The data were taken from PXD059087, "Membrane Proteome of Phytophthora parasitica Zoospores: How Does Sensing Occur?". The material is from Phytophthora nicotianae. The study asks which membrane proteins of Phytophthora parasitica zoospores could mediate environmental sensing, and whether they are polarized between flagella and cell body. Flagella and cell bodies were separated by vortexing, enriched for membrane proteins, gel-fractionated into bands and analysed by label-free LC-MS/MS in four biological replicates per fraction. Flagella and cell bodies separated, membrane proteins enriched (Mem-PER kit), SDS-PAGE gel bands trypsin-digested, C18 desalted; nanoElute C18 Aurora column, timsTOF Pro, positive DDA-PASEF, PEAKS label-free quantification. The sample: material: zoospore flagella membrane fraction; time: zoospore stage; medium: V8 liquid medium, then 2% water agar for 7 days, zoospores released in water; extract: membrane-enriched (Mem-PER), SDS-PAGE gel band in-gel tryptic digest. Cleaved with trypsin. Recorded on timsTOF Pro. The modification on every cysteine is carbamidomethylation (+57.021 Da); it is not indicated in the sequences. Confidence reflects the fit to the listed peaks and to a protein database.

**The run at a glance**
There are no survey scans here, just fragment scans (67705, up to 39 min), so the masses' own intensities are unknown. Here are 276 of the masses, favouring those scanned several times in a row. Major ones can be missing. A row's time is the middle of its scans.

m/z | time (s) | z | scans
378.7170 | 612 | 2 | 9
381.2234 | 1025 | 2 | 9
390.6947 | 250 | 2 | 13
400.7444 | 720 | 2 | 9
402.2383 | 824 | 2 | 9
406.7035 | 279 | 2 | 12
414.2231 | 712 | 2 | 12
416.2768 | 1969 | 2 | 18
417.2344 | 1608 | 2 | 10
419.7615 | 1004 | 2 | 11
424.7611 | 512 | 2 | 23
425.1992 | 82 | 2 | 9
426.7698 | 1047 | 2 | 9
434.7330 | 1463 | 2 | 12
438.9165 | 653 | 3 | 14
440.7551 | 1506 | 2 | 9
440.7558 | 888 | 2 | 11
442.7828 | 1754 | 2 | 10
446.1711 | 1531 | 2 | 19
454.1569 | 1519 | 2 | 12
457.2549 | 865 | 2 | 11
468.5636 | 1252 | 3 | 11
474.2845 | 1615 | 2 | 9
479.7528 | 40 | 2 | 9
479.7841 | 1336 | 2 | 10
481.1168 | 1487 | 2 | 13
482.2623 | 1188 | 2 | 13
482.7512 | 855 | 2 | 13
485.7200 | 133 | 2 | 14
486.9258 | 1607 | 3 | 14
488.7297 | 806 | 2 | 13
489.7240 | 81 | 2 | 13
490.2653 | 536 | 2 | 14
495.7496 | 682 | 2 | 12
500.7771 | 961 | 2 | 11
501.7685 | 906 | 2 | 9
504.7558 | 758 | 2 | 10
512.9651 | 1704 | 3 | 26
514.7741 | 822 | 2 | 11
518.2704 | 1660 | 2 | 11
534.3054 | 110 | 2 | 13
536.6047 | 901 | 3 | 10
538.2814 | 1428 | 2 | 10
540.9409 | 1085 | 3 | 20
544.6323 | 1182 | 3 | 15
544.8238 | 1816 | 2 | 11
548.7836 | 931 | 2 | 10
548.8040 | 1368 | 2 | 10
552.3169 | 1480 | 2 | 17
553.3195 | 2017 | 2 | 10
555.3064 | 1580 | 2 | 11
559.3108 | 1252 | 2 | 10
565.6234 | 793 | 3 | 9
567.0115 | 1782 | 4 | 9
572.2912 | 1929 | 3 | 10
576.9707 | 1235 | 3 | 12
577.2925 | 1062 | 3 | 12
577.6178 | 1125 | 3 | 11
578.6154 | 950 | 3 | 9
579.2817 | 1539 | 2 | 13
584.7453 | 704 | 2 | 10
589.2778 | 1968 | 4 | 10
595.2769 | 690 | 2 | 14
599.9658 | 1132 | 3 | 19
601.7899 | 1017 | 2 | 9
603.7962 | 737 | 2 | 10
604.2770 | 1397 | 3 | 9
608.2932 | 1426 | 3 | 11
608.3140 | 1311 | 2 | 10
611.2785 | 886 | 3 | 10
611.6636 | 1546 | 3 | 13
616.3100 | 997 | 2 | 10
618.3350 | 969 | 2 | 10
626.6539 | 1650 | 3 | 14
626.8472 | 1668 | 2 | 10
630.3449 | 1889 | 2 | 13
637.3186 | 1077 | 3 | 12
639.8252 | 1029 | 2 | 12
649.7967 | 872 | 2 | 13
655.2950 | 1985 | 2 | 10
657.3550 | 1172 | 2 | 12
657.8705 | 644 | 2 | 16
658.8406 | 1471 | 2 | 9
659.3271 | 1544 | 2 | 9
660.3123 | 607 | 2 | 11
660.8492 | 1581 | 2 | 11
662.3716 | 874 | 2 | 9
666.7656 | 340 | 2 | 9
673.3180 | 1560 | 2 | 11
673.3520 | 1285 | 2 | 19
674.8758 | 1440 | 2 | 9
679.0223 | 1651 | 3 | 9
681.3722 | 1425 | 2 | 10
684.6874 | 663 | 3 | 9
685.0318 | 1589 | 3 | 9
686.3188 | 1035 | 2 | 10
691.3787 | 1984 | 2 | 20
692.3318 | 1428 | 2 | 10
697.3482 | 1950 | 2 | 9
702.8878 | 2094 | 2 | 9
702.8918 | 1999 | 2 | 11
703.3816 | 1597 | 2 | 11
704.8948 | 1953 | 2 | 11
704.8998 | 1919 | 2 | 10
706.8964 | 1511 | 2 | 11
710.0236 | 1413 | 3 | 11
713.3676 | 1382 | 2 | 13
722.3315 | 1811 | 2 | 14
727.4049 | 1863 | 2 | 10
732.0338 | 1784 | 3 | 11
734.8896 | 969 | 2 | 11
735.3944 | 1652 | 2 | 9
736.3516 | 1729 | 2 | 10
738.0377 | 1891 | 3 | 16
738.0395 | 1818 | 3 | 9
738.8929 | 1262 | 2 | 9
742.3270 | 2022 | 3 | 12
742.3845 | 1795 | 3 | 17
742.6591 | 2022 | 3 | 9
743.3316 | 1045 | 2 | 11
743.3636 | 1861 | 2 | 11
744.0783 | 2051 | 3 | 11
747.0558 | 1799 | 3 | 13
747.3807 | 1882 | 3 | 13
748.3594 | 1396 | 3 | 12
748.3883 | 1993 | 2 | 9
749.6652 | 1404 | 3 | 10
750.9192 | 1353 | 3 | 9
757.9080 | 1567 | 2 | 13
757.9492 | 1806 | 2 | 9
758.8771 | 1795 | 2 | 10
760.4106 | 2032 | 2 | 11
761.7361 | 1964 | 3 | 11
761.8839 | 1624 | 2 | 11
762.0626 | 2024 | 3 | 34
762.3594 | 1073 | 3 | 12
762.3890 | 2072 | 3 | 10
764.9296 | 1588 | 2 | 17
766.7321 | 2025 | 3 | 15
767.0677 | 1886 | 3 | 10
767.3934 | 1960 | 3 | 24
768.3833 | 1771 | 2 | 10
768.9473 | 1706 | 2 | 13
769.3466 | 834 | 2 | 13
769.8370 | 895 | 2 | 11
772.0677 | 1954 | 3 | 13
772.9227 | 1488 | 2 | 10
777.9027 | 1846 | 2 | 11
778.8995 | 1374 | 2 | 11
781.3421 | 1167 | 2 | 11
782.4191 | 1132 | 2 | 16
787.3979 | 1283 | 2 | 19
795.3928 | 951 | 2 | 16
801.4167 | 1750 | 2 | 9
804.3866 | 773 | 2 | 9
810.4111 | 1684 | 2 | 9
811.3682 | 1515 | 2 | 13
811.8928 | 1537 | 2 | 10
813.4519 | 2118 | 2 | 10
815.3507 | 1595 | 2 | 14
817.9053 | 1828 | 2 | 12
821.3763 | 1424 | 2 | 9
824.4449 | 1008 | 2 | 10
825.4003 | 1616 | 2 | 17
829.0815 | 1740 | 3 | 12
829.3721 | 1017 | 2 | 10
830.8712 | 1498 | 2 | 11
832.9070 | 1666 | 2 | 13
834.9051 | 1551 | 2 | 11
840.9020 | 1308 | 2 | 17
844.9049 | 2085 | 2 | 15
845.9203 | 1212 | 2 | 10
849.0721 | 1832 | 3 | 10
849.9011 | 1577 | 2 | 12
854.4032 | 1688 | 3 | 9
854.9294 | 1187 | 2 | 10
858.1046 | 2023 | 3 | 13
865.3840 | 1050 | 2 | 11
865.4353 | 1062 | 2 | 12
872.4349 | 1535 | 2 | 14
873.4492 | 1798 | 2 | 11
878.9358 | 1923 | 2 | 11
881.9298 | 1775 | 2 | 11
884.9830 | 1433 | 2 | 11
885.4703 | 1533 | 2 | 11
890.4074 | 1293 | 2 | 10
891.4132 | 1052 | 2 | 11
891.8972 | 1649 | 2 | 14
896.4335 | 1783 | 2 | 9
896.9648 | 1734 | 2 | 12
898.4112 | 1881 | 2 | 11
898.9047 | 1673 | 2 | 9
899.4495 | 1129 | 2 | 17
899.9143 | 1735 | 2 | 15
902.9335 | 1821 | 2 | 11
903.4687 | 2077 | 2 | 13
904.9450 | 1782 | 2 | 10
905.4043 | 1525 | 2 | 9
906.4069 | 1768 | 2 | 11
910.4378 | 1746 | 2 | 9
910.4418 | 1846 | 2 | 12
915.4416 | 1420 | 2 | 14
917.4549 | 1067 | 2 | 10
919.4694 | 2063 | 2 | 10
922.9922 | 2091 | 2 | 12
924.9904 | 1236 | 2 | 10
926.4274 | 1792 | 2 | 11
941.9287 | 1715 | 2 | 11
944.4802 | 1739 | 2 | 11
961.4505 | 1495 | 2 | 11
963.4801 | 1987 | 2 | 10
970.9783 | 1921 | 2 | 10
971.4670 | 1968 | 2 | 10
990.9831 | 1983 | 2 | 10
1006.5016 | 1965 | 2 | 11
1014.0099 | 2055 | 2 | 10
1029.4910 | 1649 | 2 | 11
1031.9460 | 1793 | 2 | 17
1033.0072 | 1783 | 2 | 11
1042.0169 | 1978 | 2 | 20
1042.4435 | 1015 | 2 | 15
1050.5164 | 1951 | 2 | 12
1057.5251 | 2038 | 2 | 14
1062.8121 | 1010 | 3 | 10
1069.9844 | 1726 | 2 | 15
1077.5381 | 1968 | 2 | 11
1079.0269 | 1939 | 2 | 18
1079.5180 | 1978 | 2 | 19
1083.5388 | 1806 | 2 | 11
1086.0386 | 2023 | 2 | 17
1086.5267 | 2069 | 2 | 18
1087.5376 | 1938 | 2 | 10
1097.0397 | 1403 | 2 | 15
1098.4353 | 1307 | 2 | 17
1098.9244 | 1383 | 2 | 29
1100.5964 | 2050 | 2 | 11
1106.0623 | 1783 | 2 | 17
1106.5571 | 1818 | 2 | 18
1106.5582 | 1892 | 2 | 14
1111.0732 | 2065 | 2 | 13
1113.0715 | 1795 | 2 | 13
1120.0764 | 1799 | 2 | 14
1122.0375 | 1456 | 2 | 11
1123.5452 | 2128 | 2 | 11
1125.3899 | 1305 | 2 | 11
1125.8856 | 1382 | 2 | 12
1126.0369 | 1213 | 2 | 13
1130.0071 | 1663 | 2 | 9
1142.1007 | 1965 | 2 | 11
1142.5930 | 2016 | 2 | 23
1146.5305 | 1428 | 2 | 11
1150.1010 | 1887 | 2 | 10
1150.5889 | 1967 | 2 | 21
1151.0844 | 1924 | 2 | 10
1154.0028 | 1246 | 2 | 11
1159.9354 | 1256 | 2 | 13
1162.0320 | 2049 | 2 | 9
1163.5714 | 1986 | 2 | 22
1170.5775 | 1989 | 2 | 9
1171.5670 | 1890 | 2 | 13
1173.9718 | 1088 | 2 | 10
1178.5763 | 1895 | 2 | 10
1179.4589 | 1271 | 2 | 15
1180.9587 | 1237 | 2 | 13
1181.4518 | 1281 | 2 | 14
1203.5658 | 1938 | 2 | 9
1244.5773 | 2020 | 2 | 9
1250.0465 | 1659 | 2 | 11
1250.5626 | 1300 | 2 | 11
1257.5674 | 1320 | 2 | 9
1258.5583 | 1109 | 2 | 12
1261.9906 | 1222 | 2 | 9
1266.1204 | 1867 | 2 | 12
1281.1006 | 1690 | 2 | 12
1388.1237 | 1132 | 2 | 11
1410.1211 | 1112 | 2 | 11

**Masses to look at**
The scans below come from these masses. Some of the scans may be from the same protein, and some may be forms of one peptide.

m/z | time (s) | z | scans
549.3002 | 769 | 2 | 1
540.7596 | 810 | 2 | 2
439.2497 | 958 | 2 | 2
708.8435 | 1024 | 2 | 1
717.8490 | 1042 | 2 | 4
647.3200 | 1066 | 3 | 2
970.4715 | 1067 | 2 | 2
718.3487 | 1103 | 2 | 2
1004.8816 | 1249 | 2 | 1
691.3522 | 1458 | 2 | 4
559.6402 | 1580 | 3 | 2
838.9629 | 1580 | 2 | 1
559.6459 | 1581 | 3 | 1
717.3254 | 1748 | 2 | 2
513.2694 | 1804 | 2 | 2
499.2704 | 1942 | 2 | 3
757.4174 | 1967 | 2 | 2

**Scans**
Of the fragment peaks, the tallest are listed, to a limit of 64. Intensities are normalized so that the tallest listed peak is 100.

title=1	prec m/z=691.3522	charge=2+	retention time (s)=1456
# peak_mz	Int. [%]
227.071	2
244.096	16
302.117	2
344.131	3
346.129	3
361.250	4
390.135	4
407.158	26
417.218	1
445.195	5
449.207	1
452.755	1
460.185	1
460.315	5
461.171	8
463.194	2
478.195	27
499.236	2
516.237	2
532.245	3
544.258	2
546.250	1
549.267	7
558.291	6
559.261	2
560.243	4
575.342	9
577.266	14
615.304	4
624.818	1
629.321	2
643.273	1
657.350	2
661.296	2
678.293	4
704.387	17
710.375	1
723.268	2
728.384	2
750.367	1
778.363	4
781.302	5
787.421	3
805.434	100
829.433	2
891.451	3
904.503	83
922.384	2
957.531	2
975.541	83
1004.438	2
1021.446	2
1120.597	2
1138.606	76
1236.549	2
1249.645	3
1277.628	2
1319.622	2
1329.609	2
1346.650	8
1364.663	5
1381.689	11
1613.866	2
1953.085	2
Assignments: b2 = 244.096 | internal-TED = 346.129 | y3 = 361.250 | b3-NH3 = 390.135 | b3 = 407.158 | internal-VTED = 445.195 | y8 2+ = 452.755 | b4-H2O = 460.185 | y4 = 460.315 | b4-NH3 = 461.171 | b4 = 478.195 | a5 = 549.267 | b5-NH3 = 560.243 | y5 = 575.342 | b5 = 577.266 | y6 = 704.387 | y7-H2O = 787.421 | y7 = 805.434 | y8 = 904.503 | b8 = 922.384 | y9-H2O = 957.531 | y9 = 975.541 | b9 = 1021.446 | y10-H2O = 1120.597 | y10 = 1138.606 | y11-NH3 = 1249.645 | precursor = 1381.689
Best hit: DQYAVTEDVITK - 99%

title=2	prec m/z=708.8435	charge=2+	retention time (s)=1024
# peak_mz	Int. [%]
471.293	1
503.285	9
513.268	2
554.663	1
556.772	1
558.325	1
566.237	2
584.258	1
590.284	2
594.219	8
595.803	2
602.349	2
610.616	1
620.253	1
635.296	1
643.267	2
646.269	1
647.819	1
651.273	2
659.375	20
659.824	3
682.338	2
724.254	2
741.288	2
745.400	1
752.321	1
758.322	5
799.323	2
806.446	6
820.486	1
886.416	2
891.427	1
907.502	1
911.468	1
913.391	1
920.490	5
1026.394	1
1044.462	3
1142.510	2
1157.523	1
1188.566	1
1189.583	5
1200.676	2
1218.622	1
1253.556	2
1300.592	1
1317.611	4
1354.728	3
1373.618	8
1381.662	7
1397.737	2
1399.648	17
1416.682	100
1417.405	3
Assignments: y4 = 503.285 | b6-NH3 = 594.219 | y5 = 602.349 | y6 = 659.375 | b7-NH3 = 741.288 | b7 = 758.322 | y7 = 806.446 | y8 = 920.490 | b11 = 1142.510 | y11 = 1188.566 | b12-NH3 = 1253.556 | y12-NH3 = 1300.592 | y12 = 1317.611 | precursor = 1416.682
Best hit: VED[Dehydrated]GNNFGVEVQK - 75% or VE[Dehydrated]DGNNFGVEVQK - 10%
Same sequence; the site is what is uncertain.

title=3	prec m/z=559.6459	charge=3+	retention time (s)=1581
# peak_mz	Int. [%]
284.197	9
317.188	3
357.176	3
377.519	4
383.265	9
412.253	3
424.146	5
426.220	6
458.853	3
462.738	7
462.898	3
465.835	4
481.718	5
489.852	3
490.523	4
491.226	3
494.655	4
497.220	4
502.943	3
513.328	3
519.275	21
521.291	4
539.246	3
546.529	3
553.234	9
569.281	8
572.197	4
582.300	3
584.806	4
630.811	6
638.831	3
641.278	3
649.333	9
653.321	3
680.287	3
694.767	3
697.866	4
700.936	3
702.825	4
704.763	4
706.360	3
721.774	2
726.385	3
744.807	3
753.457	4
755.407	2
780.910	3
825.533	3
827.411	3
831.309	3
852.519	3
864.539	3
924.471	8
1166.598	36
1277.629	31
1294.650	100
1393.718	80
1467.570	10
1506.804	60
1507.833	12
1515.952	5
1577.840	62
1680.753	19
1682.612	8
Assignments: b3 = 284.197 | internal-VQE = 357.176 | b4 = 383.265 | internal-ALVQ = 412.253 | y8 2+ = 462.738 | y13 3+ = 502.943 | y9 2+ = 519.275 | y5 = 569.281 | b7 = 753.457 | y14-NH3 2+ = 780.910 | b8 = 852.519 | y8 = 924.471 | y10 = 1166.598 | y11-NH3 = 1277.629 | y11 = 1294.650 | y12 = 1393.718 | y13 = 1506.804 | y14 = 1577.840
Best hit: VALVQELVQQHAGER - 99%

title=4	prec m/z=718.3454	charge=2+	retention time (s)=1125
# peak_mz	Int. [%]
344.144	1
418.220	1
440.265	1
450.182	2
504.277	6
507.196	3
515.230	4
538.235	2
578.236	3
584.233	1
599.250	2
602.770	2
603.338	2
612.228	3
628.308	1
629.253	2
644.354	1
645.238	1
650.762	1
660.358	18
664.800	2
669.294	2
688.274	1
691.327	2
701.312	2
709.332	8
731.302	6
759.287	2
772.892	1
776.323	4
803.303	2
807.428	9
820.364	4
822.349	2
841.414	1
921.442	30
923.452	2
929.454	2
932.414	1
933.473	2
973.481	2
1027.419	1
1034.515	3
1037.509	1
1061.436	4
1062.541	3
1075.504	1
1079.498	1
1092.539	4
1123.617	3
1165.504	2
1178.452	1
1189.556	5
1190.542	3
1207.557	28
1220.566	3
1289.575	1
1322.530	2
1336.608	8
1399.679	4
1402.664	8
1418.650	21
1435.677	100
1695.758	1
Assignments: b3 = 344.144 | y5 = 603.338 | b6-NH3 = 612.228 | b6 = 629.253 | y6 = 660.358 | precursor-H2O 2+ = 709.332 | b7-NH3 = 759.287 | b7 = 776.323 | y7 = 807.428 | b9 = 932.414 | y10-NH3 = 1075.504 | y10 = 1092.539 | y11-H2O = 1189.556 | y11-NH3 = 1190.542 | y11 = 1207.557 | b12 = 1289.575 | y12 = 1336.608 | precursor = 1435.677
Best hit: VEDGNNFGVEVQ[Deamidated]K - 95%

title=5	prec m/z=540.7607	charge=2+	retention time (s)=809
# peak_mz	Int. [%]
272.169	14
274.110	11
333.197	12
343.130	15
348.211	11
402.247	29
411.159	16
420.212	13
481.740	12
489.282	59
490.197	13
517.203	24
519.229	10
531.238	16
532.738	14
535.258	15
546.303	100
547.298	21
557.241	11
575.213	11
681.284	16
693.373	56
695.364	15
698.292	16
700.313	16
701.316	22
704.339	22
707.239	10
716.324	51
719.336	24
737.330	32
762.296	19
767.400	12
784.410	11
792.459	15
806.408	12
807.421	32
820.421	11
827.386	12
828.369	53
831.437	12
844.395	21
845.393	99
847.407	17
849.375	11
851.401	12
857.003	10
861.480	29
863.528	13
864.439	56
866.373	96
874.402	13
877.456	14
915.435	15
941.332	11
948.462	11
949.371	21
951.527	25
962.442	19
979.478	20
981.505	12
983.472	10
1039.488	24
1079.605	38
Assignments: b3 = 274.110 | y4 = 402.247 | y5 = 489.282 | b5-H2O = 517.203 | y6 = 546.303 | b6-NH3 = 575.213 | y7 = 693.373 | y8 = 807.421 | y9-NH3 = 847.407 | b9 = 849.375 | y9 = 864.439 | y10-NH3 = 962.442 | y10 = 979.478
Best hit: TDGNFGSGLGR - 99%

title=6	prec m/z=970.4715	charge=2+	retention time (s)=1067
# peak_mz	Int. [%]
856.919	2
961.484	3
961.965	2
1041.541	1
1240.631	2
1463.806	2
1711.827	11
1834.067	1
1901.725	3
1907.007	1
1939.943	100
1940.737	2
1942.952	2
Assignments: precursor-H2O 2+ = 961.484 | precursor-NH3 2+ = 961.965 | y9 = 1041.541 | y12 = 1240.631 | y17 = 1711.827 | precursor = 1939.943
Best hit: EVPASSEAGASDVLVEHSR - 60%

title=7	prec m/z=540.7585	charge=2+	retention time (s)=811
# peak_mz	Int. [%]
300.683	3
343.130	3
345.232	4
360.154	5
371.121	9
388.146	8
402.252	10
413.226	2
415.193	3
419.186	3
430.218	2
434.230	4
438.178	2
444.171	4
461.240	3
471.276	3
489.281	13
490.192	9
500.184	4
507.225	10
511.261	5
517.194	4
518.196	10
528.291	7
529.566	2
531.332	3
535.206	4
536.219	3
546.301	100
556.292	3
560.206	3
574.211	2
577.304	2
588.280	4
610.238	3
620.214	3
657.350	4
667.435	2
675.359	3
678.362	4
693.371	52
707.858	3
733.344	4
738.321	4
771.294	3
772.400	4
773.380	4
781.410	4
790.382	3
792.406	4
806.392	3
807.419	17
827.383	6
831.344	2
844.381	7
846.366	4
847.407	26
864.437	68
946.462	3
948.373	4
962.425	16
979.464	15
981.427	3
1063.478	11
Same precursor as scan 5 and at about the same time. The peaks in common include scan 5's y4, y5, y6, y7, y8, y9 and y10.
Assignments: a4 = 360.154 | b4-NH3 = 371.121 | b4 = 388.146 | y4 = 402.252 | y5-H2O = 471.276 | y5 = 489.281 | b5-NH3 = 518.196 | y6-H2O = 528.291 | y6 = 546.301 | y7-H2O = 675.359 | y7 = 693.371 | y8-NH3 = 790.382 | y8 = 807.419 | y9-NH3 = 847.407 | y9 = 864.437 | y10-NH3 = 962.425 | y10 = 979.464
Best hit: TDGNFGSGLGR - 99%

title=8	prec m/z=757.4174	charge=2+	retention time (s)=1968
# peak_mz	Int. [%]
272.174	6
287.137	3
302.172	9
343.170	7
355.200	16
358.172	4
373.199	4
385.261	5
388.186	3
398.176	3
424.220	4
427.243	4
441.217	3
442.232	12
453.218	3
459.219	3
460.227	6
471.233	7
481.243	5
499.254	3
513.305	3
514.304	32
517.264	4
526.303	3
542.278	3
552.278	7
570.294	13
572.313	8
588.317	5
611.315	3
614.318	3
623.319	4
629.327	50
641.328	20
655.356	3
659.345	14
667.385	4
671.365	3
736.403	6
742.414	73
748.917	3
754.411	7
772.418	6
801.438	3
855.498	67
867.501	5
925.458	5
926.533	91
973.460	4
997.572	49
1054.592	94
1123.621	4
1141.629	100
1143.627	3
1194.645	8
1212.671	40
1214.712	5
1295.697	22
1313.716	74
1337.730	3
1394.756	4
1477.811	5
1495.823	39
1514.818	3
Assignments: y2 = 272.174 | internal-ASGA = 287.137 | b3 = 302.172 | b4-H2O = 355.200 | y3 = 385.261 | b5-H2O = 442.232 | b6-H2O = 499.254 | y4 = 514.304 | b6 = 517.264 | b7-H2O = 570.294 | y5-H2O = 611.315 | y5 = 629.327 | b8-H2O = 641.328 | b8 = 659.345 | y6 = 742.414 | precursor-NH3 2+ = 748.917 | b9-H2O = 754.411 | b9 = 772.418 | y7 = 855.498 | b10-H2O = 867.501 | y8 = 926.533 | y9 = 997.572 | y10 = 1054.592 | y11-H2O = 1123.621 | y11 = 1141.629 | y12-H2O = 1194.645 | y12 = 1212.671 | y13-H2O = 1295.697 | y13 = 1313.716 | y14-H2O = 1394.756
Best hit: TVTASGAALLDELPR - 99%

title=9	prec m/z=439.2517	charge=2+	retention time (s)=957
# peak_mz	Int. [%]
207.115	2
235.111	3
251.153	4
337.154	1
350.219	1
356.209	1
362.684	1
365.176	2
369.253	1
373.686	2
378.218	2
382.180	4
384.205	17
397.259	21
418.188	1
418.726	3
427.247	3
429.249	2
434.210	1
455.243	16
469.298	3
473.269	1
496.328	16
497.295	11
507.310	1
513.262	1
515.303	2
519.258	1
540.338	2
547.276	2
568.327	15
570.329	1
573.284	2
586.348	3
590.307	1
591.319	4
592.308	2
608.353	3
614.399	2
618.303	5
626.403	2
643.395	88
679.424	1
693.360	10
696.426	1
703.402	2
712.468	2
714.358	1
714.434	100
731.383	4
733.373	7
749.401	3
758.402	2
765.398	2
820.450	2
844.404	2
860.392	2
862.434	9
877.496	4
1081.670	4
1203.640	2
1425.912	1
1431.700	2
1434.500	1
Assignments: a2 = 207.115 | b2 = 235.111 | internal-HL = 251.153 | internal-VHL = 350.219 | b3 = 382.180 | internal-FVH = 384.205 | y3 = 397.259 | internal-AFVH = 455.243 | y4 = 496.328 | b5 = 618.303 | y5 = 643.395 | a6 = 703.402 | y6 = 714.434 | b6 = 731.383 | precursor = 877.496
Best hit: YAFVHLK - 99%

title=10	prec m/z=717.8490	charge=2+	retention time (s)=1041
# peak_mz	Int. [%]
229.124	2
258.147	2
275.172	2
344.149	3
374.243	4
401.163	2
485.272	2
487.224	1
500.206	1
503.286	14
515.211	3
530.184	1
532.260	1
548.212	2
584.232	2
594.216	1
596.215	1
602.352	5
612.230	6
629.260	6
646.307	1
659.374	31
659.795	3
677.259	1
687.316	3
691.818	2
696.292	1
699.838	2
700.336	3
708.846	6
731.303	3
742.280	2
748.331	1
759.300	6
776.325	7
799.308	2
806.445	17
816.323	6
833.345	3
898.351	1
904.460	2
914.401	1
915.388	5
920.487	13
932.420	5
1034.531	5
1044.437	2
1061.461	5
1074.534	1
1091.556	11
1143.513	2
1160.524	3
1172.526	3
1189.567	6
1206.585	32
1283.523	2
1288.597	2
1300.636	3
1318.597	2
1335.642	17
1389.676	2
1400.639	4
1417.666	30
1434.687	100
Relative to scan 4, the neutral mass is about 0.99 Da lighter. Shared peaks include scan 4's b3, b6, b7 and b9. Shifted by that mass: scan 4's b12 to 1288.597, y5 to 602.352, y6 to 659.374, y7 to 806.445, y10 to 1091.556.
Assignments: b2 = 229.124 | y2-NH3 = 258.147 | y2 = 275.172 | b3 = 344.149 | y3 = 374.243 | b4 = 401.163 | y4-H2O = 485.272 | y4 = 503.286 | b5 = 515.211 | y5 = 602.352 | b6-NH3 = 612.230 | b6 = 629.260 | y6 = 659.374 | y12-NH3 2+ = 659.795 | precursor-H2O 2+ = 708.846 | a7 = 748.331 | b7-NH3 = 759.300 | b7 = 776.325 | y7 = 806.445 | b8-NH3 = 816.323 | b8 = 833.345 | b9-H2O = 914.401 | b9-NH3 = 915.388 | y8 = 920.487 | b9 = 932.420 | y9 = 1034.531 | b10-NH3 = 1044.437 | b10 = 1061.461 | y10-NH3 = 1074.534 | y10 = 1091.556 | b11-NH3 = 1143.513 | b11 = 1160.524 | y11-NH3 = 1189.567 | y11 = 1206.585 | b12 = 1288.597 | y12-NH3 = 1318.597 | y12 = 1335.642 | precursor = 1434.687
Best hit: VEDGNNFGVEVQK - 99%

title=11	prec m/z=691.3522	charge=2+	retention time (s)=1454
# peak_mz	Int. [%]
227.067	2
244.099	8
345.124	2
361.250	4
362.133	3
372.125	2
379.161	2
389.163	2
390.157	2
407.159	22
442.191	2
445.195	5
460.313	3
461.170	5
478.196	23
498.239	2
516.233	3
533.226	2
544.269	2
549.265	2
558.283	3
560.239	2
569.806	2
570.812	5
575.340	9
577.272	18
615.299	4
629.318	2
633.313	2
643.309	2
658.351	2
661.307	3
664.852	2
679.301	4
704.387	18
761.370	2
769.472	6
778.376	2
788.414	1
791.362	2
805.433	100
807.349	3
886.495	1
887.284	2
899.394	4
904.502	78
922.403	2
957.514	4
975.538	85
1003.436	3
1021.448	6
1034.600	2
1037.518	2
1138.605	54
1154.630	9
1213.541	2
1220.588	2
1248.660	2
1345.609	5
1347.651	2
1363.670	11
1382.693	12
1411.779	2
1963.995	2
The same precursor as scan 1 and at about the same time. Shared peaks include that scan's y3, y4, y5, y6, y7, y8, y9 and y10.
Assignments: b2-NH3 = 227.067 | y3 = 361.250 | a3 = 379.161 | b3 = 407.159 | internal-VTED = 445.195 | y4 = 460.313 | b4-NH3 = 461.170 | b4 = 478.196 | a5 = 549.265 | b5-NH3 = 560.239 | y10 2+ = 569.806 | y5 = 575.340 | b5 = 577.272 | y6 = 704.387 | y7-NH3 = 788.414 | y7 = 805.433 | b7 = 807.349 | y8-H2O = 886.495 | y8 = 904.502 | y9 = 975.538 | b9-H2O = 1003.436 | b9 = 1021.448 | y10 = 1138.605 | y11-H2O = 1248.660
Best hit: DQYAVTEDVITK - 99%

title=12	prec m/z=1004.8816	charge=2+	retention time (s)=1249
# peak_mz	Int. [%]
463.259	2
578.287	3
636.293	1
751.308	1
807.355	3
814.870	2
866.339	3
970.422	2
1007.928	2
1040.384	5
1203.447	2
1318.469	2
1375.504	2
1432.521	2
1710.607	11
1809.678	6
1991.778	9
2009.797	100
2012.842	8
Assignments: none
Best hit: unidentified

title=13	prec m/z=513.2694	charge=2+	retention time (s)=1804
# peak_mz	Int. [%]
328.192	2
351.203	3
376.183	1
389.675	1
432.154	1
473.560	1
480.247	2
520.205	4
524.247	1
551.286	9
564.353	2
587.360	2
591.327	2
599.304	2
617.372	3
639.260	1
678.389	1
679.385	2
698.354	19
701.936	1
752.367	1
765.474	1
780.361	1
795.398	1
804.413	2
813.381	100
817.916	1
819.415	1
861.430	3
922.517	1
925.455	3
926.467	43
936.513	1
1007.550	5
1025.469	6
Assignments: b3 = 328.192 | y3 = 351.203 | y4 = 480.247 | y5 = 551.286 | y6 = 698.354 | y7 = 813.381 | y8 = 926.467
Best hit: VLDFAEGFK - 99%

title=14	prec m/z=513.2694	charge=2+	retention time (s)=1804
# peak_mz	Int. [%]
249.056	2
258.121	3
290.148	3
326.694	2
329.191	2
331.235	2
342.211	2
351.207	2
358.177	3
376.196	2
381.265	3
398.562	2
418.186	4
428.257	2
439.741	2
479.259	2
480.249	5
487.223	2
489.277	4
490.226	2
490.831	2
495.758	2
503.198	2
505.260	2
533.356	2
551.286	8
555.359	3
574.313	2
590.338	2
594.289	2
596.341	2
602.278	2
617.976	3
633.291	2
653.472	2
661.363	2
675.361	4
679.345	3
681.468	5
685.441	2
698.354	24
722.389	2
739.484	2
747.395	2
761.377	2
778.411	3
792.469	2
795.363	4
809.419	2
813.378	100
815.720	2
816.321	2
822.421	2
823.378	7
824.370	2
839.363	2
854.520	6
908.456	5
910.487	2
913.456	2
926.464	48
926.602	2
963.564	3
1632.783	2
Same precursor as scan 13 and at about the same time. Recurring here: scan 13's y3, y4, y5, y6, y7 and y8.
Assignments: y3 = 351.207 | y4 = 480.249 | y5 = 551.286 | y6 = 698.354 | y7-H2O = 795.363 | y7 = 813.378 | y8-H2O = 908.456 | y8 = 926.464
Best hit: VLDFAEGFK - 99%

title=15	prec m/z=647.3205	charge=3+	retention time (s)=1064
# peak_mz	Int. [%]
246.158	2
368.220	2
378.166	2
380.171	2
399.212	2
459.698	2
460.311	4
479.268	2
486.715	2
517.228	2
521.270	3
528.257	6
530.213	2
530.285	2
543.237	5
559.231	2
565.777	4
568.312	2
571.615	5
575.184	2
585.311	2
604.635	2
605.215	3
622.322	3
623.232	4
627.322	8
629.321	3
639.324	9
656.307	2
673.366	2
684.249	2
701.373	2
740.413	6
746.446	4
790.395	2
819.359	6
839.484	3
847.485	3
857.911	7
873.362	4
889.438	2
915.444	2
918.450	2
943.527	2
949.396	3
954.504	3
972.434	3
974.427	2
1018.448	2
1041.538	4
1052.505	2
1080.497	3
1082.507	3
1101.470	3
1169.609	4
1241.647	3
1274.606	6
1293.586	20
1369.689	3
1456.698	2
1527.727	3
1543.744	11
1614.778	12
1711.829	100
Assignments: y3 = 399.212 | y9 2+ = 521.270 | y4 = 528.257 | y11 2+ = 585.311 | y5 = 627.322 | y6 = 740.413 | y7 = 839.484 | y8 = 954.504 | y9 = 1041.538 | b12 = 1101.470 | y11 = 1169.609 | y13 = 1369.689 | y14 = 1456.698 | y15 = 1543.744 | y16 = 1614.778 | y17 = 1711.829
Best hit: EVPASSEAGASDVLVEHSR - 99%

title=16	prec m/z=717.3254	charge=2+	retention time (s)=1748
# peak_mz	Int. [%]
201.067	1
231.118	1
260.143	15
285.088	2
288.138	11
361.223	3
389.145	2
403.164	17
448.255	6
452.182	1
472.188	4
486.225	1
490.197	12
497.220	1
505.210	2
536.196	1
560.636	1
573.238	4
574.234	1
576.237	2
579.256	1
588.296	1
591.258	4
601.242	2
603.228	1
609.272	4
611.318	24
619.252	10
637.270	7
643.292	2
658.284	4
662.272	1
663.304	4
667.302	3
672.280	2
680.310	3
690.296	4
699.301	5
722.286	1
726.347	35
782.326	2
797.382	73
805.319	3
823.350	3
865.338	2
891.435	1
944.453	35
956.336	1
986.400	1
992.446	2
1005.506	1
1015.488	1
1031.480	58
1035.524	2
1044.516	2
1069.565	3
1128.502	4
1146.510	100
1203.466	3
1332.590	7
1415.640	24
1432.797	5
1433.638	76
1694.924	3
Assignments: a2 = 260.143 | b2 = 288.138 | y3 = 361.223 | b3 = 403.164 | y4 = 448.255 | b4-H2O = 472.188 | b4 = 490.197 | a5 = 609.272 | y5 = 611.318 | b5-H2O = 619.252 | b5 = 637.270 | y11-NH3 2+ = 658.284 | b6-H2O = 690.296 | y6 = 726.347 | y7 = 797.382 | b7-H2O = 805.319 | y8 = 944.453 | b8 = 986.400 | y9 = 1031.480 | y10-H2O = 1128.502 | y10 = 1146.510 | y11 = 1332.590 | precursor = 1433.638
Best hit: TWDSFADYSSVR - 99%

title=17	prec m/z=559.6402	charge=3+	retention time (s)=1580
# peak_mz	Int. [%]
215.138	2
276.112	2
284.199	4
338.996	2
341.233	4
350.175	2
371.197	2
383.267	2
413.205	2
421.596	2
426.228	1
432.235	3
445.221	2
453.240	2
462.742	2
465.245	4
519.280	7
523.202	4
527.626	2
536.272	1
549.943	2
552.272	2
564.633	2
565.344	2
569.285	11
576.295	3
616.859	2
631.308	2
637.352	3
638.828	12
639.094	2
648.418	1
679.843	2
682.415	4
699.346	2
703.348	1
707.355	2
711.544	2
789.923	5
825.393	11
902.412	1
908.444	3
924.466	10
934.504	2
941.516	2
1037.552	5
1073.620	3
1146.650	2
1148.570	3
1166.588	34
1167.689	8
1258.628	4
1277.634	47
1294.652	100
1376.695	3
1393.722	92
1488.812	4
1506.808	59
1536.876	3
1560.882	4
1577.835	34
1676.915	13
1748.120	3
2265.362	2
Same precursor as scan 3 and at about the same time. The peaks in common include that scan's y8, y8 2+, y9 2+, y10, y11, y12, y13 and y14.
Assignments: b3 = 284.199 | internal-QEL = 371.197 | b4 = 383.267 | y7 2+ = 413.205 | y8 2+ = 462.742 | y12 3+ = 465.245 | y9 2+ = 519.280 | y5 = 569.285 | y11-H2O 2+ = 638.828 | y7 = 825.393 | y8 = 924.466 | y9 = 1037.552 | y10-H2O = 1148.570 | y10 = 1166.588 | y11-NH3 = 1277.634 | y11 = 1294.652 | y12-NH3 = 1376.695 | y12 = 1393.722 | y13-H2O = 1488.812 | y13 = 1506.808 | y14 = 1577.835 | precursor = 1676.915
Best hit: VALVQELVQQHAGER - 99%

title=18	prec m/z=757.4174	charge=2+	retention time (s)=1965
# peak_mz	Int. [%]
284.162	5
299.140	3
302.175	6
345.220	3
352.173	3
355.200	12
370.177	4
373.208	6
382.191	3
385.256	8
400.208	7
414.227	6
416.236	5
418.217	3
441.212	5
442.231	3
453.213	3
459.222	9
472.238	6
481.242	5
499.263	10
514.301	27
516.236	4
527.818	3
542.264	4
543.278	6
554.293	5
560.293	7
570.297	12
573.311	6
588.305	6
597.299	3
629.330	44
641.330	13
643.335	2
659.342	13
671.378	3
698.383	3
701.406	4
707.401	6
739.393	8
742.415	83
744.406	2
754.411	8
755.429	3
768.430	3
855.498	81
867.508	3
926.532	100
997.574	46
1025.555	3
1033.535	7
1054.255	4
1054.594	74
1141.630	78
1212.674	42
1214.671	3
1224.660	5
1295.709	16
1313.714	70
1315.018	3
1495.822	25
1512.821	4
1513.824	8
Same precursor as scan 8 and at about the same time. The peaks in common include that scan's y6, y7, y8, y9, y10, y11, y12 and y13.
Assignments: b3-H2O = 284.162 | b3 = 302.175 | b4-H2O = 355.200 | b4 = 373.208 | y3 = 385.256 | b5-H2O = 442.231 | y4 = 514.301 | b7-H2O = 570.297 | b7 = 588.305 | y5 = 629.330 | b8-H2O = 641.330 | b8 = 659.342 | y14-NH3 2+ = 698.383 | y6 = 742.415 | b9-H2O = 754.411 | y7 = 855.498 | b10-H2O = 867.508 | y8 = 926.532 | y9 = 997.574 | y10 = 1054.594 | y11 = 1141.630 | y12 = 1212.674 | b13-H2O = 1224.660 | y13-H2O = 1295.709 | y13 = 1313.714 | precursor = 1513.824
Best hit: TVTASGAALLDELPR - 99%

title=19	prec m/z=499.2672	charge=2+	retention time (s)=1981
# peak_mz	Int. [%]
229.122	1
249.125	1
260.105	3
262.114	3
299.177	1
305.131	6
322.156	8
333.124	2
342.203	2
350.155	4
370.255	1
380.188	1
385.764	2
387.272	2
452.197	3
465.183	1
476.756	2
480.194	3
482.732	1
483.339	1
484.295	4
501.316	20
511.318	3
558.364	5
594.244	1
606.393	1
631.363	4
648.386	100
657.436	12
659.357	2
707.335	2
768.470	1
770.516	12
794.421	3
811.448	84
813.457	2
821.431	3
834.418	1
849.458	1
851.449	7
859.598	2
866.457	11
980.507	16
Assignments: a2 = 322.156 | b2 = 350.155 | y3 = 387.272 | y4-NH3 = 484.295 | y4 = 501.316 | b4-NH3 = 594.244 | y5-NH3 = 631.363 | y5 = 648.386 | y6-NH3 = 794.421 | y6 = 811.448
Best hit: WYFNLVR - 99%
Another precursor seems to contribute: DLIVQGLIK [z=2] - b3 = 342.203 | y5 = 558.364 | y6 = 657.436 | y7 = 770.516

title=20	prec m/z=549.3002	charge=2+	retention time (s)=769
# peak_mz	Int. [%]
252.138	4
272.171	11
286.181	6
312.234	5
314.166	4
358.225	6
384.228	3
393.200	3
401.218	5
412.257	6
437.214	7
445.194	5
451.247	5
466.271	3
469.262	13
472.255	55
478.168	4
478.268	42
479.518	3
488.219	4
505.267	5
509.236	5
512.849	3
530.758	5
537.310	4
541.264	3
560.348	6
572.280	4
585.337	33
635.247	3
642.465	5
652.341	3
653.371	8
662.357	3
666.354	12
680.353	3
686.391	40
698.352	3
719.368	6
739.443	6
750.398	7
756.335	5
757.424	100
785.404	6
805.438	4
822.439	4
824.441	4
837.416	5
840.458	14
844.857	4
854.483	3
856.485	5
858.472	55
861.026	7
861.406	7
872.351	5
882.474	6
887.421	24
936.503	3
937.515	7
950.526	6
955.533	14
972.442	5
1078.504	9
Assignments: y2 = 272.171 | internal-ATI = 286.181 | y3 = 401.218 | y9-H2O 2+ = 469.262 | y4 = 472.255 | y9 2+ = 478.268 | y10-NH3 2+ = 505.267 | y5 = 585.337 | y6 = 686.391 | y7 = 757.424 | y8-H2O = 840.458 | y8 = 858.472 | y9-H2O = 937.515 | y9 = 955.533
Best hit: AAPTATIAEPR - 99%

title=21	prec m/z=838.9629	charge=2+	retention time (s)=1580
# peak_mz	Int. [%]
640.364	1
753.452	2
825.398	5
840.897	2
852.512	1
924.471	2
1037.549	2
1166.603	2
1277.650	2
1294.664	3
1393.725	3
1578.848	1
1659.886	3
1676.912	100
The same neutral mass as scan 3, at another charge and at about the same time. Shared peaks include scan 3's b7, b8, y8, y10, y11 and y12.
Assignments: b6 = 640.364 | b7 = 753.452 | y7 = 825.398 | b8 = 852.512 | y8 = 924.471 | y9 = 1037.549 | y10 = 1166.603 | y11 = 1294.664 | y12 = 1393.725 | precursor = 1676.912
Best hit: VALVQELVQQHAGER - 90%

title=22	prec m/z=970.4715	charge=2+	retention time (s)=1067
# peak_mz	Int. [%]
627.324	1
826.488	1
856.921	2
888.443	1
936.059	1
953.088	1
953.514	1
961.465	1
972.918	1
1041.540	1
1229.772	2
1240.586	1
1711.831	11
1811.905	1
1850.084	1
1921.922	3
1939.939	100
The same neutral mass as scan 15, at another charge and at about the same time. Shared peaks include that scan's y5, y9 and y17.
Assignments: y5 = 627.324 | precursor-H2O 2+ = 961.465 | y9 = 1041.540 | y17 = 1711.831 | precursor = 1939.939
Best hit: EVPASSEAGASDVLVEHSR - 60%

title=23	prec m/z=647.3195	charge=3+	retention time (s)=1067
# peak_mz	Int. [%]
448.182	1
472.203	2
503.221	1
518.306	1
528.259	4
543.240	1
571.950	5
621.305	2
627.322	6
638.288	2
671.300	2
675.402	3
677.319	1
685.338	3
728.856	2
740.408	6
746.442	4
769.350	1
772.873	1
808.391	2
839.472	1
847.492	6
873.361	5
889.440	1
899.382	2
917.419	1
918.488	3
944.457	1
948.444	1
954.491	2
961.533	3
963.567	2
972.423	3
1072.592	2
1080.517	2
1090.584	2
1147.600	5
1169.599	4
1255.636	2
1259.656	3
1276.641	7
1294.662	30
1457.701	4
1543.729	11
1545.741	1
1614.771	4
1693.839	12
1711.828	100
Same precursor as scan 15 and at about the same time. Recurring here: scan 15's y5, y6, y7, y8, y11, y15, y16 and y17.
Assignments: internal-PASSE = 472.203 | y4 = 528.259 | internal-PASSEA = 543.240 | y5 = 627.322 | y13 2+ = 685.338 | y14 2+ = 728.856 | y6 = 740.408 | y7 = 839.472 | y8 = 954.491 | y11 = 1169.599 | y15 = 1543.729 | y16 = 1614.771 | y17-H2O = 1693.839 | y17 = 1711.828
Best hit: EVPASSEAGASDVLVEHSR - 99%
Another precursor seems to contribute: FGENTANTVLTK [z=2] - b4 = 448.182 | y6 = 675.402 | y7 = 746.442 | y8 = 847.492 | y9 = 961.533 | y11 = 1147.600

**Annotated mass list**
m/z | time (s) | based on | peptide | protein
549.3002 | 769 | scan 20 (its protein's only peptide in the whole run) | AAPTATIAEPR | PH domain-containing protein (W2N351) (rests on one peptide)
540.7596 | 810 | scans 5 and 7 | TDGNFGSGLGR | V-SNARE coiled-coil homology domain-containing protein (W2MDZ3)
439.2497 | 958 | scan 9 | YAFVHLK | 13 kDa ribonucleoprotein-associated protein (W2H673)
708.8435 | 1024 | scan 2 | VED[Dehydrated]GNNFGVEVQK (site uncertain) | 13 kDa ribonucleoprotein-associated protein (W2H673)
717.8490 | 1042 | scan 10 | VEDGNNFGVEVQK | 13 kDa ribonucleoprotein-associated protein (W2H673)
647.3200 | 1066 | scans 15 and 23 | EVPASSEAGASDVLVEHSR | V-SNARE coiled-coil homology domain-containing protein (W2MDZ3)
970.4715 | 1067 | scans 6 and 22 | EVPASSEAGASDVLVEHSR (uncertain) | V-SNARE coiled-coil homology domain-containing protein (W2MDZ3), if the peptide is right
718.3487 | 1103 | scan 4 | VEDGNNFGVEVQ[Deamidated]K | 13 kDa ribonucleoprotein-associated protein (W2H673)
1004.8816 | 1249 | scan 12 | unlabelled | -
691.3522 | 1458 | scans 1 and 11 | DQYAVTEDVITK | 13 kDa ribonucleoprotein-associated protein (W2H673)
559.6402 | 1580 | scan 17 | VALVQELVQQHAGER | 13 kDa ribonucleoprotein-associated protein (W2H673)
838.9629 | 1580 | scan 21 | VALVQELVQQHAGER | 13 kDa ribonucleoprotein-associated protein (W2H673)
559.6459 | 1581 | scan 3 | VALVQELVQQHAGER | 13 kDa ribonucleoprotein-associated protein (W2H673)
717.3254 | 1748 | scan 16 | TWDSFADYSSVR | 13 kDa ribonucleoprotein-associated protein (W2H673)
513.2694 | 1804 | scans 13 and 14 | VLDFAEGFK | V-SNARE coiled-coil homology domain-containing protein (W2MDZ3)
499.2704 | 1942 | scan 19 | WYFNLVR | 13 kDa ribonucleoprotein-associated protein (W2H673)
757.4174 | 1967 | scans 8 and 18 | TVTASGAALLDELPR | 13 kDa ribonucleoprotein-associated protein (W2H673)

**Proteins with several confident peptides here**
- Scans 1, 2, 3, 4, 8, 9, 10, 11, 16, 17, 18, 19 and 21: 7 peptides of 13 kDa ribonucleoprotein-associated protein (AM587_10015223, W2H673). These scans cover residues 7-21, 23-37, 95-114, 123-134, 199-205 and 212-223 of its 243 residues.
- Scans 5, 7, 13, 14, 15 and 23: 3 peptides of V-SNARE coiled-coil homology domain-containing protein (L914_19051, W2MDZ3). These scans cover residues 964-991 and 1085-1095 of its 1289 residues. Scans 6 and 22 may belong here too.